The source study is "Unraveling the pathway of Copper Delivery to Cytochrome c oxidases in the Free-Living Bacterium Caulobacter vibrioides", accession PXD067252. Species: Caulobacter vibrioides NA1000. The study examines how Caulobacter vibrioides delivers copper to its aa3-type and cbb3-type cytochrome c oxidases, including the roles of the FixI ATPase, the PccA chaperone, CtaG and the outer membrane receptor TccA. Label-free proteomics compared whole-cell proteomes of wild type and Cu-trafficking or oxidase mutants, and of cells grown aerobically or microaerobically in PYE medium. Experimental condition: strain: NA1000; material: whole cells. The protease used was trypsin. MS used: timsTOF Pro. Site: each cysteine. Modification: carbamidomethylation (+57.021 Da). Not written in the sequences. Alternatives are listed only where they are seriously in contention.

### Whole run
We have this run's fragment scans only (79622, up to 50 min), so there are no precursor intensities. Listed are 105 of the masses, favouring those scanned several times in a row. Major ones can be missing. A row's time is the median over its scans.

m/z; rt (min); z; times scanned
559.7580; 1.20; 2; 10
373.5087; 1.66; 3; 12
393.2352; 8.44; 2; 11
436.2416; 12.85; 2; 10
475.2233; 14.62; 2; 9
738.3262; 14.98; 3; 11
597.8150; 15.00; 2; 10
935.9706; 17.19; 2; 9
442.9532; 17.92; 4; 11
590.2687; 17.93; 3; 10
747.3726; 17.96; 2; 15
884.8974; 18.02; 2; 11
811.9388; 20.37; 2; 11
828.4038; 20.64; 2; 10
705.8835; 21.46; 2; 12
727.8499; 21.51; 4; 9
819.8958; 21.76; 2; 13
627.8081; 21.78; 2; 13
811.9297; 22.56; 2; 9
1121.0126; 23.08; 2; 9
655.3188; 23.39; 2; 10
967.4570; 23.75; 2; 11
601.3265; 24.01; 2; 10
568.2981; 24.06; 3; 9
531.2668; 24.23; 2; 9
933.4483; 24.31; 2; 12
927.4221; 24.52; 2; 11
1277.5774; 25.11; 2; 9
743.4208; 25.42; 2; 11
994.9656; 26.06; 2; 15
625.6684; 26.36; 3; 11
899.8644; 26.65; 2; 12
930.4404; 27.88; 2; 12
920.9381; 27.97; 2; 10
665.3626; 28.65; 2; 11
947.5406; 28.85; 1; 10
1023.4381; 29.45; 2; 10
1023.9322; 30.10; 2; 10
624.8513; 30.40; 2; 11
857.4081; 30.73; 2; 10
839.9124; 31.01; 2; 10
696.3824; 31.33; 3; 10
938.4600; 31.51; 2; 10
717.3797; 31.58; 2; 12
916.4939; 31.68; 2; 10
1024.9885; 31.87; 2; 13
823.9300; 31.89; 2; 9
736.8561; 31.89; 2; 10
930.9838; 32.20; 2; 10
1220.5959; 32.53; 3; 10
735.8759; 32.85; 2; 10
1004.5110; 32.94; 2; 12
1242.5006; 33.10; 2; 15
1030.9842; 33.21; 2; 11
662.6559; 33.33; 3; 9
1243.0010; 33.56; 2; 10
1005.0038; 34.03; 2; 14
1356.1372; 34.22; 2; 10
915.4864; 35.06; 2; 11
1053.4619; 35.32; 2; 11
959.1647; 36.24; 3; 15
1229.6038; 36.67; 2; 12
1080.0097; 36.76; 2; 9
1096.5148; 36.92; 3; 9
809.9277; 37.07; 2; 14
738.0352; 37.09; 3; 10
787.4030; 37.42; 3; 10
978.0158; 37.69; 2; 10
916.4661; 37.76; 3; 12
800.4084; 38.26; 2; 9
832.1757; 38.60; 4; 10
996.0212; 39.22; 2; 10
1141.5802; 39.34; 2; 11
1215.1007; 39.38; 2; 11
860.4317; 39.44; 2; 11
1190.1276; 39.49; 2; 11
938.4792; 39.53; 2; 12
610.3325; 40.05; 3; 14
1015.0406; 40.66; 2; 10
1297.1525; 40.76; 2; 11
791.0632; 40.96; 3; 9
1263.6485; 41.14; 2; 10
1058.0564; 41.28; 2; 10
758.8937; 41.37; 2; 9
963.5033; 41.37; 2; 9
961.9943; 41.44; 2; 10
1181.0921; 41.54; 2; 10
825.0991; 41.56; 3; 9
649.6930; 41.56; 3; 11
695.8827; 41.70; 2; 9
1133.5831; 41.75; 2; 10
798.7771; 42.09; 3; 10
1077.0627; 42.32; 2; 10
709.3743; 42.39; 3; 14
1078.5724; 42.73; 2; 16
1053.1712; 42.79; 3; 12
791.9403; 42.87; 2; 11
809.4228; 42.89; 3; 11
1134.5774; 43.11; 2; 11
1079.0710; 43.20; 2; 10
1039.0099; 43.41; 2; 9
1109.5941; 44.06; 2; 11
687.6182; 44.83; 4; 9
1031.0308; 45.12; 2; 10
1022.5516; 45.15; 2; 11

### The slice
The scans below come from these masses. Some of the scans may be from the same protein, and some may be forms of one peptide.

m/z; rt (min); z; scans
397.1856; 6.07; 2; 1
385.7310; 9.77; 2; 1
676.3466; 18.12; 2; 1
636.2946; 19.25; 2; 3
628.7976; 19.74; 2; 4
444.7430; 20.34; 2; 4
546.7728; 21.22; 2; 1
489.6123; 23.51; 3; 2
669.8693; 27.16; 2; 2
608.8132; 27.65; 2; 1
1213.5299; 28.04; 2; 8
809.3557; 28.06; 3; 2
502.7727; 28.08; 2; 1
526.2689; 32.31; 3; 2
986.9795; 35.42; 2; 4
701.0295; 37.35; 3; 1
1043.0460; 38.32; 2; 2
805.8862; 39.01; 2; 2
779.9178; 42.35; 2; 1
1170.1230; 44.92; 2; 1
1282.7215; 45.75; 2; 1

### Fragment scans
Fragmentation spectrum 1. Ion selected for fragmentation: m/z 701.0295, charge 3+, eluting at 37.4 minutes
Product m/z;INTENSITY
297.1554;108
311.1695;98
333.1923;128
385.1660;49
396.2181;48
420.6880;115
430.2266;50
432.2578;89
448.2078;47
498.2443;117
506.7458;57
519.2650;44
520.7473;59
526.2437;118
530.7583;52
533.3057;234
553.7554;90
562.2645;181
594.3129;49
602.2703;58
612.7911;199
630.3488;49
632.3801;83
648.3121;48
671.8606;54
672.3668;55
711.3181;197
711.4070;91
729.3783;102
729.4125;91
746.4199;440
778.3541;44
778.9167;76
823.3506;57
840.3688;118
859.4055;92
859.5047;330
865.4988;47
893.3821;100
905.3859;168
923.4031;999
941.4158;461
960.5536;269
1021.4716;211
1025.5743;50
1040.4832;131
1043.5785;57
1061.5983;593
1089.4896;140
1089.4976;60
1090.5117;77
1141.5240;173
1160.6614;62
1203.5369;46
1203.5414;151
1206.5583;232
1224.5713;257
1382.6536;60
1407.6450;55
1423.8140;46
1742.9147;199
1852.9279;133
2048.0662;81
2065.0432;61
Peak annotations: 333.1923 [y2]; 432.2578 [y3]; 533.3057 [y4]; 632.3801 [y5]; 746.4199 [y6]; 859.5047 [y7]; 960.5536 [y8]; 1061.5983 [y9]; 1160.6614 [y10]; 526.2437 [b5]; 711.3181 [b7]; 840.3688 [b8]; 420.6880 [b8++]; 941.4158 [b9]; 1040.4832 [b10]; 520.7473 [b10++]; 1141.5240 [b11]; 1043.5785 [y9-H2O]; 519.2650 [b6-CH4SO]; 823.3506 [b8-NH3]; 923.4031 [b9-H2O]; 562.2645 [b11-H2O++]; 1224.5713 [b12-H2O]; 612.7911 [b12-H2O++]; 430.2266 [internal-TTLN]
Leading candidate: M(+15.99)AGHLGQETVTTLNVTVWK
Assignment confidence: confident, 99%

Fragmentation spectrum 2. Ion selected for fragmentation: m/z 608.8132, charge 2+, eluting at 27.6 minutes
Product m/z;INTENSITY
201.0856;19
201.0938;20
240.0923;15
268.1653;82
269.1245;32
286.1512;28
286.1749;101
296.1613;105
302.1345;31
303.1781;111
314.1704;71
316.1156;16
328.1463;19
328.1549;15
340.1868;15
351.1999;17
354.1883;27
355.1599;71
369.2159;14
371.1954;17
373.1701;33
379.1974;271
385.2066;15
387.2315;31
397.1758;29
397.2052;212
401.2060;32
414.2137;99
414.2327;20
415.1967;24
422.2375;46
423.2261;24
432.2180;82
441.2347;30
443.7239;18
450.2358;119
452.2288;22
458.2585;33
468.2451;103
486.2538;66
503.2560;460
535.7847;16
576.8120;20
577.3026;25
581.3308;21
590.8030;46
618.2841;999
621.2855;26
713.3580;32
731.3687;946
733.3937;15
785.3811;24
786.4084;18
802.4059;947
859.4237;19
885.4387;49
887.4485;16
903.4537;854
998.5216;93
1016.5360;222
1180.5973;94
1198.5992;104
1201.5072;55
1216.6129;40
Peak annotations: 303.1781 [y2]; 432.2180 [y3]; 503.2560 [y4]; 618.2841 [y5]; 731.3687 [y6]; 802.4059 [y7]; 903.4537 [y8]; 452.2288 [y8++]; 1016.5360 [y9]; 201.0856 [b2]; 314.1704 [b3]; 486.2538 [b5]; 286.1512 [y2-NH3]; 414.2137 [y3-H2O]; 415.1967 [y3-NH3]; 713.3580 [y6-H2O]; 785.3811 [y7-NH3]; 885.4387 [y8-H2O]; 998.5216 [y9-H2O]; 535.7847 [y10-NH3++]; 296.1613 [b3-H2O]; 397.2052 [b4-H2O]; 468.2451 [b5-H2O]; 581.3308 [b6-H2O]; 286.1749 [a3]; 458.2585 [a5]; 1216.6129 [precursor]; 316.1156 [internal-DAE]
Leading candidate: EALTALDAEQR
Assignment confidence: confident, 99%

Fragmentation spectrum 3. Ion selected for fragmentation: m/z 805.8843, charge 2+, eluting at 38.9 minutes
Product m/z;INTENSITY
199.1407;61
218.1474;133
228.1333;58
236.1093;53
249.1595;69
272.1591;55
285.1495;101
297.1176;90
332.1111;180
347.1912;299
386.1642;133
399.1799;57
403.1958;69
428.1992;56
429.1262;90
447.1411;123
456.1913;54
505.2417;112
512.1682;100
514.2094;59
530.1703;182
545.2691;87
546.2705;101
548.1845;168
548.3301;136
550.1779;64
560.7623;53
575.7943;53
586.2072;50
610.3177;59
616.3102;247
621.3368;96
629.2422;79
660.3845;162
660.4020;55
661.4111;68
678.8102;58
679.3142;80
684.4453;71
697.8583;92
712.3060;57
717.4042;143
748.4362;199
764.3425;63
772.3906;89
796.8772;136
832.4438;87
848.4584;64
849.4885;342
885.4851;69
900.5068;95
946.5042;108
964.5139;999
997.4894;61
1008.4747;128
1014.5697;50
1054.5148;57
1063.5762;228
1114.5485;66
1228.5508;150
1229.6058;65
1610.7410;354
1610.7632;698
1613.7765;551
Peak annotations: 548.3301 [y4]; 661.4111 [y5]; 748.4362 [y6]; 849.4885 [y7]; 964.5139 [y8]; 1063.5762 [y9]; 697.8583 [y12++]; 332.1111 [b3]; 447.1411 [b4]; 548.1845 [b5]; 684.4453 [y6-CH4SO]; 832.4438 [y7-NH3]; 946.5042 [y8-H2O]; 429.1262 [b4-H2O]; 530.1703 [b5-H2O]; 629.2422 [b6-H2O]; 796.8772 [precursor-H2O++]; 1610.7632 [precursor]
Leading candidate: TDDDTVDTSLM(+15.99)LLR
Assignment confidence: confident, 99%

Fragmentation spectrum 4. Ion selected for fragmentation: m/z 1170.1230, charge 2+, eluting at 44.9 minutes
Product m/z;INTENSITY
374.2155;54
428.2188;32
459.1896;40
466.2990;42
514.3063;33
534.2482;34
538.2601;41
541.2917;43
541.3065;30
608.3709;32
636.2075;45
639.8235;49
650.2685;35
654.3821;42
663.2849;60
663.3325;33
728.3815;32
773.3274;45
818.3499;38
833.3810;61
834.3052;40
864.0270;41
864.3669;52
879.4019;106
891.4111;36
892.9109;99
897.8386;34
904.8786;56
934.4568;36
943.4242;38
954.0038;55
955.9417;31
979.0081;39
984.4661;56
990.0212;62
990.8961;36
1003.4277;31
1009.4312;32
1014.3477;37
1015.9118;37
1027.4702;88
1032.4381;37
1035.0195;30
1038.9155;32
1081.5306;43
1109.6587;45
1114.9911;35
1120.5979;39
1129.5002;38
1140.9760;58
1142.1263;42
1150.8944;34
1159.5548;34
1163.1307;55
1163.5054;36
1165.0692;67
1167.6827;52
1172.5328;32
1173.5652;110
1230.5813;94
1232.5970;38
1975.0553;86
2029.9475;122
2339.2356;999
Peak annotations: 374.2155 [y3]; 534.2482 [y4]; 663.2849 [y5]; 833.3810 [y7]; 1173.5652 [y11]; 1230.5813 [y12]; 541.2917 [b6]; 654.3821 [b7]; 1109.6587 [b11]; 663.3325 [y13-H2O++]; 2339.2356 [precursor]
Leading candidate: IEAAGVLLQTLGPGSVGLECAQR
Assignment confidence: probable, 90%

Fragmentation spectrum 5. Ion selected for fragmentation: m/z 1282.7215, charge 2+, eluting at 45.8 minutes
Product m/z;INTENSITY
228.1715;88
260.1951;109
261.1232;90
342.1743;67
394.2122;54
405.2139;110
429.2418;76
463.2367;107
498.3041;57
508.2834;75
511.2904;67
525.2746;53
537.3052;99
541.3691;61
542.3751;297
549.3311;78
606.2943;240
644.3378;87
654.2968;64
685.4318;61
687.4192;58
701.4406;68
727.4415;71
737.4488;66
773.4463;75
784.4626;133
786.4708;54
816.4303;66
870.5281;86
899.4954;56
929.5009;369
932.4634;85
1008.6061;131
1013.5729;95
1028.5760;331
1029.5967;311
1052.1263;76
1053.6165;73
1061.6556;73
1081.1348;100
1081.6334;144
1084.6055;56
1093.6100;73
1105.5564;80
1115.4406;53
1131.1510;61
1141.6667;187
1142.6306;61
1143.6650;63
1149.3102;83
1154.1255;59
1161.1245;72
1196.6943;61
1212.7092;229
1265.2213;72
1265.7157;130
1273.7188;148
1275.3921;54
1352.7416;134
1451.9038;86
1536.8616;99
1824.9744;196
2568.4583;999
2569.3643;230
Peak annotations: 260.1951 [y2]; 541.3691 [y5]; 727.4415 [y7]; 784.4626 [y8]; 1352.7416 [y14]; 1536.8616 [y16]; 1008.6061 [y21++]; 1052.1263 [y22++]; 405.2139 [b4]; 606.2943 [b7]; 816.4303 [b9]; 929.5009 [b10]; 1028.5760 [b11]; 1141.6667 [b12]; 1212.7092 [b13]; 1265.7157 [b14-H2O]; 1273.7188 [precursor-H2O++]
Leading candidate: SAFVGSGPLLVLAAPTAVEGGEPAILK
Assignment confidence: confident, 99%

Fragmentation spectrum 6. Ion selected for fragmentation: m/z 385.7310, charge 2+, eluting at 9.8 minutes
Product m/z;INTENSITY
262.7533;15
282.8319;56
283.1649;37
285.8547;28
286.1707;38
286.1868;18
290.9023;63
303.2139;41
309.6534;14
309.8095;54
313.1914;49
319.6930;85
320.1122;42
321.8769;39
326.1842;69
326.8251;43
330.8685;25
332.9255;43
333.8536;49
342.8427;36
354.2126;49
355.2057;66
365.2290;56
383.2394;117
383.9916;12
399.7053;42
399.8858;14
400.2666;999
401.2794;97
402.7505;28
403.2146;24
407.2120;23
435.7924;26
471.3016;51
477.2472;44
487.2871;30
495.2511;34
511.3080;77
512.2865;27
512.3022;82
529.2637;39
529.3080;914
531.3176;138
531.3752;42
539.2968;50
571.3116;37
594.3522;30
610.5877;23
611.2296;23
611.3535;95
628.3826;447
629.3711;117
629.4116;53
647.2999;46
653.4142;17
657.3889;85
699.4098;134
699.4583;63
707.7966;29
Peak annotations: 303.2139 [y2]; 400.2666 [y3]; 529.3080 [y4]; 628.3826 [y5]; 699.4098 [y6]; 286.1868 [y2-NH3]; 383.2394 [y3-NH3]; 512.2865 [y4-NH3]; 611.3535 [y5-NH3]
Leading candidate: AAVEPKR
Assignment confidence: confident, 99%

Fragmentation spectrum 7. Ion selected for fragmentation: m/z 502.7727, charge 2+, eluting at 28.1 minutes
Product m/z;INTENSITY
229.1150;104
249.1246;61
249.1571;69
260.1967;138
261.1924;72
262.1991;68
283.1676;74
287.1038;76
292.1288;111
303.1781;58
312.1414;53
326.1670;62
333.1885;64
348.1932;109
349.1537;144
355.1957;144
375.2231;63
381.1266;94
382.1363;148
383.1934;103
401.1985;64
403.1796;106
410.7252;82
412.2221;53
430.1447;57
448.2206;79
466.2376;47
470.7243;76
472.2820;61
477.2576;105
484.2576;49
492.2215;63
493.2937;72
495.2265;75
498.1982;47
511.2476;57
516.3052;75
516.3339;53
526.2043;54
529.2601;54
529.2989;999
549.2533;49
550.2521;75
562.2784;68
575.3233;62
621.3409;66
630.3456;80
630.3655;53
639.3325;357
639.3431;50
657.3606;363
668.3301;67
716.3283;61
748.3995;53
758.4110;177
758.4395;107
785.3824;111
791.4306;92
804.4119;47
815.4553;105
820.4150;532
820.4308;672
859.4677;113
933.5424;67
Peak annotations: 260.1967 [y2]; 375.2231 [y3]; 472.2820 [y4]; 529.2989 [y5]; 657.3606 [y6]; 820.4150 [y7]; 348.1932 [b3]; 639.3431 [y6-H2O]; 349.1537 [internal-YQG]; 383.1934 [internal-GPDL]
Leading candidate: ALYQGPDLK
Assignment confidence: confident, 99%

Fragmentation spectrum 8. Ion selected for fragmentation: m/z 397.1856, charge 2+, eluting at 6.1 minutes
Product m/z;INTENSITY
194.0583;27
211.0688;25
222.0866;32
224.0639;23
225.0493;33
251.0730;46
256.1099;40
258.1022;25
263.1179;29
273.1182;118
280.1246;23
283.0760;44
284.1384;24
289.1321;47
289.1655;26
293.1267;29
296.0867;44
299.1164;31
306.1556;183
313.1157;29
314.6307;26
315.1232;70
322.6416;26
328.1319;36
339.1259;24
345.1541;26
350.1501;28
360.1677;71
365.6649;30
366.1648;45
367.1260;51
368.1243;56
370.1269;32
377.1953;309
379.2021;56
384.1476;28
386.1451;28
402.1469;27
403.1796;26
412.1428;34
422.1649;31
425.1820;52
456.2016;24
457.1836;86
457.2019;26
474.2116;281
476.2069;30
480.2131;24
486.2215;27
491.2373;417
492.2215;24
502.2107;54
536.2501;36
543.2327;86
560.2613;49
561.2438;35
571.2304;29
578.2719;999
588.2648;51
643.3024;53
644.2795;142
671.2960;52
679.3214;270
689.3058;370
Peak annotations: 306.1556 [y2]; 377.1953 [y3]; 491.2373 [y4]; 578.2719 [y5]; 679.3214 [y6]; 289.1321 [y2-NH3]; 360.1677 [y3-NH3]; 474.2116 [y4-NH3]; 560.2613 [y5-H2O]; 561.2438 [y5-NH3]; 273.1182 [internal-SNA]
Leading candidate: NTSNAMR
Assignment confidence: confident, 99%

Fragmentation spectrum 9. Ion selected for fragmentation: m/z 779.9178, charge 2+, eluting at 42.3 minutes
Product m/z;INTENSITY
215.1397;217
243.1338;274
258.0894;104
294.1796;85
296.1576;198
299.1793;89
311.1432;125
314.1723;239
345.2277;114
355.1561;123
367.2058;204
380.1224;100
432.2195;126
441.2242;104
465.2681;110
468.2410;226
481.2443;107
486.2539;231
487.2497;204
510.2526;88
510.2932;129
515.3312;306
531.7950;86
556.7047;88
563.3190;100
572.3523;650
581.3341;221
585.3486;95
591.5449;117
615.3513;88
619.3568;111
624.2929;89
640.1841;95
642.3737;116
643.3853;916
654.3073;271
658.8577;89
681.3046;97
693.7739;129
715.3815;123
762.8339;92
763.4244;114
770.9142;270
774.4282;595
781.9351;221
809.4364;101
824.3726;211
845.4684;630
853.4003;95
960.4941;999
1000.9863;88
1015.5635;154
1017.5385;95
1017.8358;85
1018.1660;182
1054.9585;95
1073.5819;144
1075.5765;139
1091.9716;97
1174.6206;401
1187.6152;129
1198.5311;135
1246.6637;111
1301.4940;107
Peak annotations: 345.2277 [y3]; 515.3312 [y5]; 572.3523 [y6]; 643.3853 [y7]; 774.4282 [y8]; 845.4684 [y9]; 960.4941 [y10]; 1073.5819 [y11]; 1174.6206 [y12]; 658.8577 [y14++]; 243.1338 [b2]; 314.1723 [b3]; 486.2539 [b5]; 296.1576 [b3-H2O]; 468.2410 [b5-H2O]; 581.3341 [b6-H2O]; 215.1397 [a2]; 770.9142 [precursor-H2O++]
Leading candidate: ELAATLDAMAGGIVAR
Assignment confidence: confident, 99%

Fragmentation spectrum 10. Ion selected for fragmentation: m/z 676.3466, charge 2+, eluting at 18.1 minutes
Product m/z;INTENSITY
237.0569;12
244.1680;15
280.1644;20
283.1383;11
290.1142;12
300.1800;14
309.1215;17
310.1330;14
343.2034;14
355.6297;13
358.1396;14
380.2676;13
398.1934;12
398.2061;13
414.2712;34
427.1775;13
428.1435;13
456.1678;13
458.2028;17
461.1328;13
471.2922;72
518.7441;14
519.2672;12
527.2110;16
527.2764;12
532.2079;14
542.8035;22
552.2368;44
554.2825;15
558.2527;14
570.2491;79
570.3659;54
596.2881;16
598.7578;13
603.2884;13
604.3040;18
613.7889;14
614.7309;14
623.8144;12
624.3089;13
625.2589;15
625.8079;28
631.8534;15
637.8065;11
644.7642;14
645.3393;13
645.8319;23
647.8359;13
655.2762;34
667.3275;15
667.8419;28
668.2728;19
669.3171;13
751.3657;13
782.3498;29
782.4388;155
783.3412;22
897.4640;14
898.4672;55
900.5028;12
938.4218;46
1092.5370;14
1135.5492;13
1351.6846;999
Peak annotations: 414.2712 [y4]; 471.2922 [y5]; 570.3659 [y6]; 343.2034 [y7++]; 782.4388 [y8]; 897.4640 [y9]; 647.8359 [y13++]; 570.2491 [b6]; 938.4218 [b10]; 603.2884 [b13++]; 309.1215 [b4-H2O]; 552.2368 [b6-H2O]; 667.8419 [precursor-NH3++]; 1351.6846 [precursor]; 398.2061 [internal-PN(+0.98)GK]
Leading candidate: GPN(+0.98)GKDPDVGPVAK
Assignment confidence: probable, 85%
Not ruled out: none of these (unlikely, 15%)

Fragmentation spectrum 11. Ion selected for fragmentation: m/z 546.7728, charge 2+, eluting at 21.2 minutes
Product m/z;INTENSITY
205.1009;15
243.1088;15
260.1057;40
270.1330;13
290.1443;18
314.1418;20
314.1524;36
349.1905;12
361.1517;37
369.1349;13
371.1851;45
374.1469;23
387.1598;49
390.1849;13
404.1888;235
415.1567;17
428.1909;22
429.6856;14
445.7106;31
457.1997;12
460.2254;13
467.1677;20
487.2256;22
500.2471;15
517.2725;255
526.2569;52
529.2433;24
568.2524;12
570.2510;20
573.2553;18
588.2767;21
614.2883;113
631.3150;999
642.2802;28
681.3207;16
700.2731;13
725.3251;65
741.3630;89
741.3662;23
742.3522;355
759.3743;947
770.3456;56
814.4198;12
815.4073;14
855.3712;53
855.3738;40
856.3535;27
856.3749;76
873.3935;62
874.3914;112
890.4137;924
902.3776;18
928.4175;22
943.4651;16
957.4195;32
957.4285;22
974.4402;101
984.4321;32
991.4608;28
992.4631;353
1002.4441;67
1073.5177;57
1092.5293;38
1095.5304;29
Peak annotations: no assignments
Leading candidate: no confident match
Seems to contain ions of: VTMQNLNDR [z=2] - 290.1443 [y2]; 404.1888 [y3]; 460.2254 [b4]; 517.2725 [y4]; 631.3150 [y5]; 759.3743 [y6]; 890.4137 [y7]; 991.4608 [y8]

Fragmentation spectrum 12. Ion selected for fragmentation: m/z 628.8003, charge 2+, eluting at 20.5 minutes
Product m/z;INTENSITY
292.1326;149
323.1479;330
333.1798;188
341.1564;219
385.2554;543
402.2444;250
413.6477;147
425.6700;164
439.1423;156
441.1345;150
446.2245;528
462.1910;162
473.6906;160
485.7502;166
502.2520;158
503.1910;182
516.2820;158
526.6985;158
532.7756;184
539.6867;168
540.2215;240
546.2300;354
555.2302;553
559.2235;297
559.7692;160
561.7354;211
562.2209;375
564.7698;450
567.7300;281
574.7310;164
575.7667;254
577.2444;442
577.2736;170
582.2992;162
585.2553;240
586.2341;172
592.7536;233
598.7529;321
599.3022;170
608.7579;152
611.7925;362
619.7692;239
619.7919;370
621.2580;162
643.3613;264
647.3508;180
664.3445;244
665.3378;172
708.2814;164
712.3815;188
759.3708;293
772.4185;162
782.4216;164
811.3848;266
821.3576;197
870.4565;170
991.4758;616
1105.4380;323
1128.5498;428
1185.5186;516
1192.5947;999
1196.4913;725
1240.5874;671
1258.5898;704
Peak annotations: 446.2245 [y4]; 708.2814 [y6]; 821.3576 [y7]; 991.4758 [y9]; 1128.5498 [y10]; 564.7698 [y10++]; 323.1479 [b4]; 664.3445 [b7]; 811.3848 [b8]; 870.4565 [y8-CH4SO]; 532.7756 [y10-CH4SO++]; 619.7919 [precursor-H2O++]
Leading candidate: AGHGLLDM(+15.99)PSDK
Assignment confidence: confident, 99%

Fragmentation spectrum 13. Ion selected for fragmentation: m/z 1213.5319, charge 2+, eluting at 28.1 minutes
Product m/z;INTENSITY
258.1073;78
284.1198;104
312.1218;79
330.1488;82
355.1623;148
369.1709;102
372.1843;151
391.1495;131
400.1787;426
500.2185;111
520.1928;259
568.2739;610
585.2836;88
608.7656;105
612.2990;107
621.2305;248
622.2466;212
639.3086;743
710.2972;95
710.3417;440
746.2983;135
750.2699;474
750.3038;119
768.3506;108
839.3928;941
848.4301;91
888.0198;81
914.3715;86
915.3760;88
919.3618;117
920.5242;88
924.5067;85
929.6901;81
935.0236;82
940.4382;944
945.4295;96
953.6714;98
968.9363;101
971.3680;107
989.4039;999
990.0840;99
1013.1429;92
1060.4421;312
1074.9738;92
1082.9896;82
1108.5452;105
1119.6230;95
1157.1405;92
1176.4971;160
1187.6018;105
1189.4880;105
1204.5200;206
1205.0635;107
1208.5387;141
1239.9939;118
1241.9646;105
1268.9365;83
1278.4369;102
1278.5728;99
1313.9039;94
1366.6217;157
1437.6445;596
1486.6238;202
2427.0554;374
Peak annotations: 391.1495 [y4]; 520.1928 [y5]; 621.2305 [y6]; 750.2699 [y7]; 989.4039 [y10]; 1060.4421 [y11]; 1189.4880 [y12]; 1486.6238 [y15]; 258.1073 [b3]; 400.1787 [b5]; 568.2739 [b7]; 639.3086 [b8]; 710.3417 [b9]; 839.3928 [b10]; 940.4382 [b11]; 1108.5452 [b13]; 1366.6217 [b15]; 1437.6445 [b16]; 1204.5200 [precursor-H2O++]
Leading candidate: AGEAAPAAAETPAEEAPAAETEEGEG
Assignment confidence: confident, 99%

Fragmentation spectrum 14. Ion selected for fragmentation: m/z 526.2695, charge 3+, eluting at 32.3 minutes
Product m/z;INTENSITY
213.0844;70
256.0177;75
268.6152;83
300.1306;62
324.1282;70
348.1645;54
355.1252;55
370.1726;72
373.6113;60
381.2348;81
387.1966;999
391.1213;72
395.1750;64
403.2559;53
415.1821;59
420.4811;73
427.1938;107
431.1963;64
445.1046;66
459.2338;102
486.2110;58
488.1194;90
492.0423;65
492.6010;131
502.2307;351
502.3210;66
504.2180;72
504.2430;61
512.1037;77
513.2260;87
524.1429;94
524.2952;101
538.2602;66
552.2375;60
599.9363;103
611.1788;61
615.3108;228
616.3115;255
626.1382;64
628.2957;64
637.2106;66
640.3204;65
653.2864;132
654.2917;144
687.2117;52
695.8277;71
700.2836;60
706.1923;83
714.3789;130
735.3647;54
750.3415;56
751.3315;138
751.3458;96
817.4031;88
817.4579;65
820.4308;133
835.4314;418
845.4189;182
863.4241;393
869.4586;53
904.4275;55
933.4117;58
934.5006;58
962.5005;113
Peak annotations: 387.1966 [y3]; 502.2307 [y4]; 615.3108 [y5]; 714.3789 [y6]; 538.2602 [b5]; 653.2864 [b6]; 750.3415 [b7]; 863.4241 [b8]; 962.5005 [b9]; 370.1726 [y3-NH3]; 213.0844 [b2-H2O]; 845.4189 [b8-H2O]; 835.4314 [a8]; 934.5006 [a9]; 324.1282 [internal-HAD]
Leading candidate: TEVHADPLVIDPDR
Assignment confidence: confident, 99%

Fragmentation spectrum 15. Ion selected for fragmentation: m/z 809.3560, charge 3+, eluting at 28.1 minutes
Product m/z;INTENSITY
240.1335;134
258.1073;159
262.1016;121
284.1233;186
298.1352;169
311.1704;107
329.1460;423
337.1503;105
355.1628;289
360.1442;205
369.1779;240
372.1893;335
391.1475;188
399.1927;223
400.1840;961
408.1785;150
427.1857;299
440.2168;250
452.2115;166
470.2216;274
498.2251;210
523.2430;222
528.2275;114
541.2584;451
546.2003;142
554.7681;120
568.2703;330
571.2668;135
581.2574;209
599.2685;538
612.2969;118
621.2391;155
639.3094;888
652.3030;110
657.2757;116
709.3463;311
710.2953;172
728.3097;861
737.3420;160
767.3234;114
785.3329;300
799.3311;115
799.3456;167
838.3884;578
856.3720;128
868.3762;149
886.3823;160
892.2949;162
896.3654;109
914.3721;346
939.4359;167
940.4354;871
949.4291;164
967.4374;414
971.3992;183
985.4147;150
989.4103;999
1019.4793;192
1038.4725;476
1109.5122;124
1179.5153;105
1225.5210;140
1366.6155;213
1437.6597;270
Same neutral mass as scan 13, in a different charge state and at about the same time. The peaks in common include scan 13's b7, b8, b11, b15, b16, y4, y6 and y10.
Peak annotations: 262.1016 [y3]; 391.1475 [y4]; 621.2391 [y6]; 989.4103 [y10]; 258.1073 [b3]; 329.1460 [b4]; 400.1840 [b5]; 568.2703 [b7]; 639.3094 [b8]; 940.4354 [b11]; 1366.6155 [b15]; 1437.6597 [b16]; 971.3992 [y10-H2O]; 1019.4793 [b12-H2O]; 372.1893 [a5]; 240.1335 [internal-AAP]; 311.1704 [internal-AAPA]; 369.1779 [internal-EAAP]; 427.1857 [internal-PAEE]; 440.2168 [internal-PAAAE]; 470.2216 [internal-PAAET]; 599.2685 [internal-PAAETE]
Leading candidate: AGEAAPAAAETPAEEAPAAETEEGEG
Assignment confidence: probable, 90%

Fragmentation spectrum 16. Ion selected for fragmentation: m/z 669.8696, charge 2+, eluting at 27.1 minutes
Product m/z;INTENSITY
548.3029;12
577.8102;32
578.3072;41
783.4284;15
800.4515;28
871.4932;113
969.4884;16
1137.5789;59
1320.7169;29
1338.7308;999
Peak annotations: 800.4515 [y7]; 871.4932 [y8]; 577.8102 [y11++]; 783.4284 [y7-NH3]; 969.4884 [y9-NH3]; 1137.5789 [y11-NH3]; 1338.7308 [precursor]; 578.3072 [y11++ 13C]
Leading candidate: ALPADAPRPGAFR
Assignment confidence: probable, 90%

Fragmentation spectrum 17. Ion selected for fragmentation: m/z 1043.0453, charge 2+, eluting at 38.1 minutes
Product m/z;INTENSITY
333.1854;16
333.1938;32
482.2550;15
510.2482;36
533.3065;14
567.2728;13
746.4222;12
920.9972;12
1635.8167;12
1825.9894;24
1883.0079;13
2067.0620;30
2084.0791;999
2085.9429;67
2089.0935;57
Compared with scan 1, this peptide measures about 15.99 Da lighter. Recurring here: that scan's y2, y4 and y6. Shifted by that mass: that scan's b5 to 510.2482.
Peak annotations: 333.1938 [y2]; 533.3065 [y4]; 746.4222 [y6]; 1825.9894 [y16]; 1883.0079 [y17]; 510.2482 [b5]; 567.2728 [b6]; 1635.8167 [b16-H2O]; 482.2550 [a5]
Leading candidate: MAGHLGQETVTTLNVTVWK
Assignment confidence: probable, 90%

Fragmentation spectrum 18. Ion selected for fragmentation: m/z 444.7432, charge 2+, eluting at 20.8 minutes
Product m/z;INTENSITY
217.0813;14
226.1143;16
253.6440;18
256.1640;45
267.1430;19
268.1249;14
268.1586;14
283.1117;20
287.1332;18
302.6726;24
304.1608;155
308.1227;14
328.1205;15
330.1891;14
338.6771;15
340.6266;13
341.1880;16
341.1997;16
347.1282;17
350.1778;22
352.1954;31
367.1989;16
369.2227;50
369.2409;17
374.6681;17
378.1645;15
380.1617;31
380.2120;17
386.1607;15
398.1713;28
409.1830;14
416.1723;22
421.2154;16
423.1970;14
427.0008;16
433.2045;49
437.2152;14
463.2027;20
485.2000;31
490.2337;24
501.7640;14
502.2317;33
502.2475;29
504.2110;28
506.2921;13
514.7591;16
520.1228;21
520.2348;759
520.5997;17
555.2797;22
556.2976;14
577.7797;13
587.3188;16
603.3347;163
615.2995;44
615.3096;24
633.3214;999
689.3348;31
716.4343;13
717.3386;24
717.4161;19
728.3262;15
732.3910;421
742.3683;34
Peak annotations: 304.1608 [y2]; 433.2045 [y3]; 520.2348 [y4]; 633.3214 [y5]; 732.3910 [y6]; 256.1640 [b3]; 287.1332 [y2-NH3]; 416.1723 [y3-NH3]; 502.2317 [y4-H2O]; 615.3096 [y5-H2O]; 217.0813 [internal-SE]
Leading candidate: GVVLSEER
Assignment confidence: confident, 99%

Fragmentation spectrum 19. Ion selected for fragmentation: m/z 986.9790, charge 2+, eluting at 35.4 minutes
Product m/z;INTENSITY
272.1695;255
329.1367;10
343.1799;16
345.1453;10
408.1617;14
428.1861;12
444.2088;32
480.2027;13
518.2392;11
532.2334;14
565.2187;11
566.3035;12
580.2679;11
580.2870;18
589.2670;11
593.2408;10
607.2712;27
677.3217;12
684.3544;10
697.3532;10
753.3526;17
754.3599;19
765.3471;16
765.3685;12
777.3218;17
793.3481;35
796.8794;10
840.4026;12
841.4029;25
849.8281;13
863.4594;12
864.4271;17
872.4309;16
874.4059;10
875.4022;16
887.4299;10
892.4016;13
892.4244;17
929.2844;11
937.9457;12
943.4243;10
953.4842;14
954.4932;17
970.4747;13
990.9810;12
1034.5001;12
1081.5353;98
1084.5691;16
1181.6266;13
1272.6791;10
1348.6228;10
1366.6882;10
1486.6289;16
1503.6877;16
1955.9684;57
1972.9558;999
Peak annotations: 272.1695 [y2]; 753.3526 [y7]; 840.4026 [y8]; 953.4842 [y9]; 1081.5353 [y11]; 1366.6882 [y13]; 765.3685 [y14++]; 444.2088 [b4]; 607.2712 [b5]; 793.3481 [b6]; 892.4244 [b7]; 589.2670 [b5-H2O]; 874.4059 [b7-H2O]; 875.4022 [b7-NH3]; 864.4271 [a7]; 1972.9558 [precursor]
Leading candidate: VTNEYWVGALSGAHTDPR
Assignment confidence: probable, 90%

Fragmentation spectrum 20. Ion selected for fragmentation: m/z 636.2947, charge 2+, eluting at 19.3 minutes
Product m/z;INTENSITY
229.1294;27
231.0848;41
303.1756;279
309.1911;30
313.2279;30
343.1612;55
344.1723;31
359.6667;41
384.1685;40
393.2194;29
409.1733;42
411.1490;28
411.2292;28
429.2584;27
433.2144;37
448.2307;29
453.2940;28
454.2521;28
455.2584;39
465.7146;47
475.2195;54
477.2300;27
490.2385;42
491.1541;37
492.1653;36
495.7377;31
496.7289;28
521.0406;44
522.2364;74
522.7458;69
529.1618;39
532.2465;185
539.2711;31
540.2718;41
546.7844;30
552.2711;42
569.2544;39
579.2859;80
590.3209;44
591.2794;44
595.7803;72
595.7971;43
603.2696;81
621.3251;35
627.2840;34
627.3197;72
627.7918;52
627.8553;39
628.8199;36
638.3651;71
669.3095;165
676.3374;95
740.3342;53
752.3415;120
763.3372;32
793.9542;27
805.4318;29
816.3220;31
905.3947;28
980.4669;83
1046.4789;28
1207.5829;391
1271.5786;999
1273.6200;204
Peak annotations: 303.1756 [y2]; 475.2195 [y4]; 532.2465 [y5]; 669.3095 [y6]; 522.2364 [y10++]; 343.1612 [b4]; 603.2696 [b6]; 740.3342 [b7]; 752.3415 [y7-CH4SO]; 490.2385 [y10-CH4SO++]; 676.3374 [b7-CH4SO]; 627.2840 [precursor-H2O++]; 627.7918 [precursor-NH3++]; 1271.5786 [precursor]
Leading candidate: DLGGLM(+15.99)HGGDQR
Assignment confidence: confident, 99%

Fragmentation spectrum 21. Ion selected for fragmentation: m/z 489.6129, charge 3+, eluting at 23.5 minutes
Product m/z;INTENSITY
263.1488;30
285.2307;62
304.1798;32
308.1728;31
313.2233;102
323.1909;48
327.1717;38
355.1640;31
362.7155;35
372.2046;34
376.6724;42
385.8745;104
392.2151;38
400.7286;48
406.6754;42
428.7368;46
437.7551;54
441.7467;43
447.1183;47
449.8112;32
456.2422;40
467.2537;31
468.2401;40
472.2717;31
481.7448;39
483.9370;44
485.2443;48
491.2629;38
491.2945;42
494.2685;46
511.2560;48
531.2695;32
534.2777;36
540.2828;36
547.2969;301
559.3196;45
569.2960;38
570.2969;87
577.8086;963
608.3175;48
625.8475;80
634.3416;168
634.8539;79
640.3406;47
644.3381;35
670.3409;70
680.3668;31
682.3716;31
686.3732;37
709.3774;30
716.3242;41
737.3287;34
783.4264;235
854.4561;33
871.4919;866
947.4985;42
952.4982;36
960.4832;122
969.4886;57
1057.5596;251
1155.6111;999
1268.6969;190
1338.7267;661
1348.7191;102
Peak annotations: 547.2969 [y5]; 400.7286 [y7++]; 871.4919 [y8]; 1057.5596 [y10]; 577.8086 [y11++]; 634.3416 [y12++]; 1338.7267 [y13]; 313.2233 [b3]; 686.3732 [y6-NH3]; 783.4264 [y7-NH3]; 392.2151 [y7-NH3++]; 854.4561 [y8-NH3]; 969.4886 [y9-NH3]; 485.2443 [y9-NH3++]; 569.2960 [y11-NH3++]; 625.8475 [y12-NH3++]; 285.2307 [a3]; 483.9370 [precursor-NH3+++]; 355.1640 [internal-PADA]; 608.3175 [internal-PADAPR]
Leading candidate: KALPADAPRPGAFR
Assignment confidence: confident, 99%

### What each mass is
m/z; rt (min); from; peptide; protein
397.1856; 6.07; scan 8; NTSNAMR; rplC
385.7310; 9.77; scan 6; AAVEPKR; rplC
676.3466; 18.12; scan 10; GPN(+0.98)GKDPDVGPVAK; Peptidase, M16 family (A0A0H3CCX1)
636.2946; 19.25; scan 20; DLGGLM(+15.99)HGGDQR; Peptidase, M16 family (A0A0H3CCX1)
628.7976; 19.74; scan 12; AGHGLLDM(+15.99)PSDK; Peptidase, M16 family (A0A0H3CCX1)
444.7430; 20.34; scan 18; GVVLSEER; Peptidase, M16 family (A0A0H3CCX1)
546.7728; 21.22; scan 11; unlabelled; -
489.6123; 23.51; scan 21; KALPADAPRPGAFR; rplC
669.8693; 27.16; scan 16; ALPADAPRPGAFR; rplC
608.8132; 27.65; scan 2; EALTALDAEQR; Peptidase, M16 family (A0A0H3CCX1)
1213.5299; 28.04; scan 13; AGEAAPAAAETPAEEAPAAETEEGEG; rplC
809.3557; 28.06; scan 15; AGEAAPAAAETPAEEAPAAETEEGEG; rplC
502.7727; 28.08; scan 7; ALYQGPDLK; phyK
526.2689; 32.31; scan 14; TEVHADPLVIDPDR; phyK
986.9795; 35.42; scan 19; VTNEYWVGALSGAHTDPR; Peptidase, M16 family (A0A0H3CCX1)
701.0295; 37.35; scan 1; M(+15.99)AGHLGQETVTTLNVTVWK; rplC
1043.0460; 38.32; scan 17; MAGHLGQETVTTLNVTVWK; rplC
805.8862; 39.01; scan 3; TDDDTVDTSLM(+15.99)LLR; Peptidase, M16 family (A0A0H3CCX1)
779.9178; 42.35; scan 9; ELAATLDAMAGGIVAR; phyK
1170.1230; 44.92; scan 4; IEAAGVLLQTLGPGSVGLECAQR; phyK
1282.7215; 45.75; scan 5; SAFVGSGPLLVLAAPTAVEGGEPAILK; Peptidase, M16 family (A0A0H3CCX1)

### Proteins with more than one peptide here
- Scans 1, 6, 8, 13, 15, 16, 17 and 21: 6 peptides of Large ribosomal subunit protein uL3 (rplC, Q9A8V3). These scans cover residues 65-71, 77-83, 167-185, 215-228 and 230-255 of its 255 residues.
- Scans 2, 3, 5, 10, 12, 18, 19 and 20: 8 peptides of Peptidase, M16 family (CCNA_02721, A0A0H3CCX1). These scans cover residues 171-184, 202-209, 293-306, 399-409, 489-515, 587-598, 698-709 and 912-929 of its 976 residues.
- Scans 4, 7, 9 and 14: 4 peptides of histidine kinase (phyK, A0A0H3CDH4). These scans cover residues 68-90, 336-351, 416-424 and 455-468 of its 567 residues.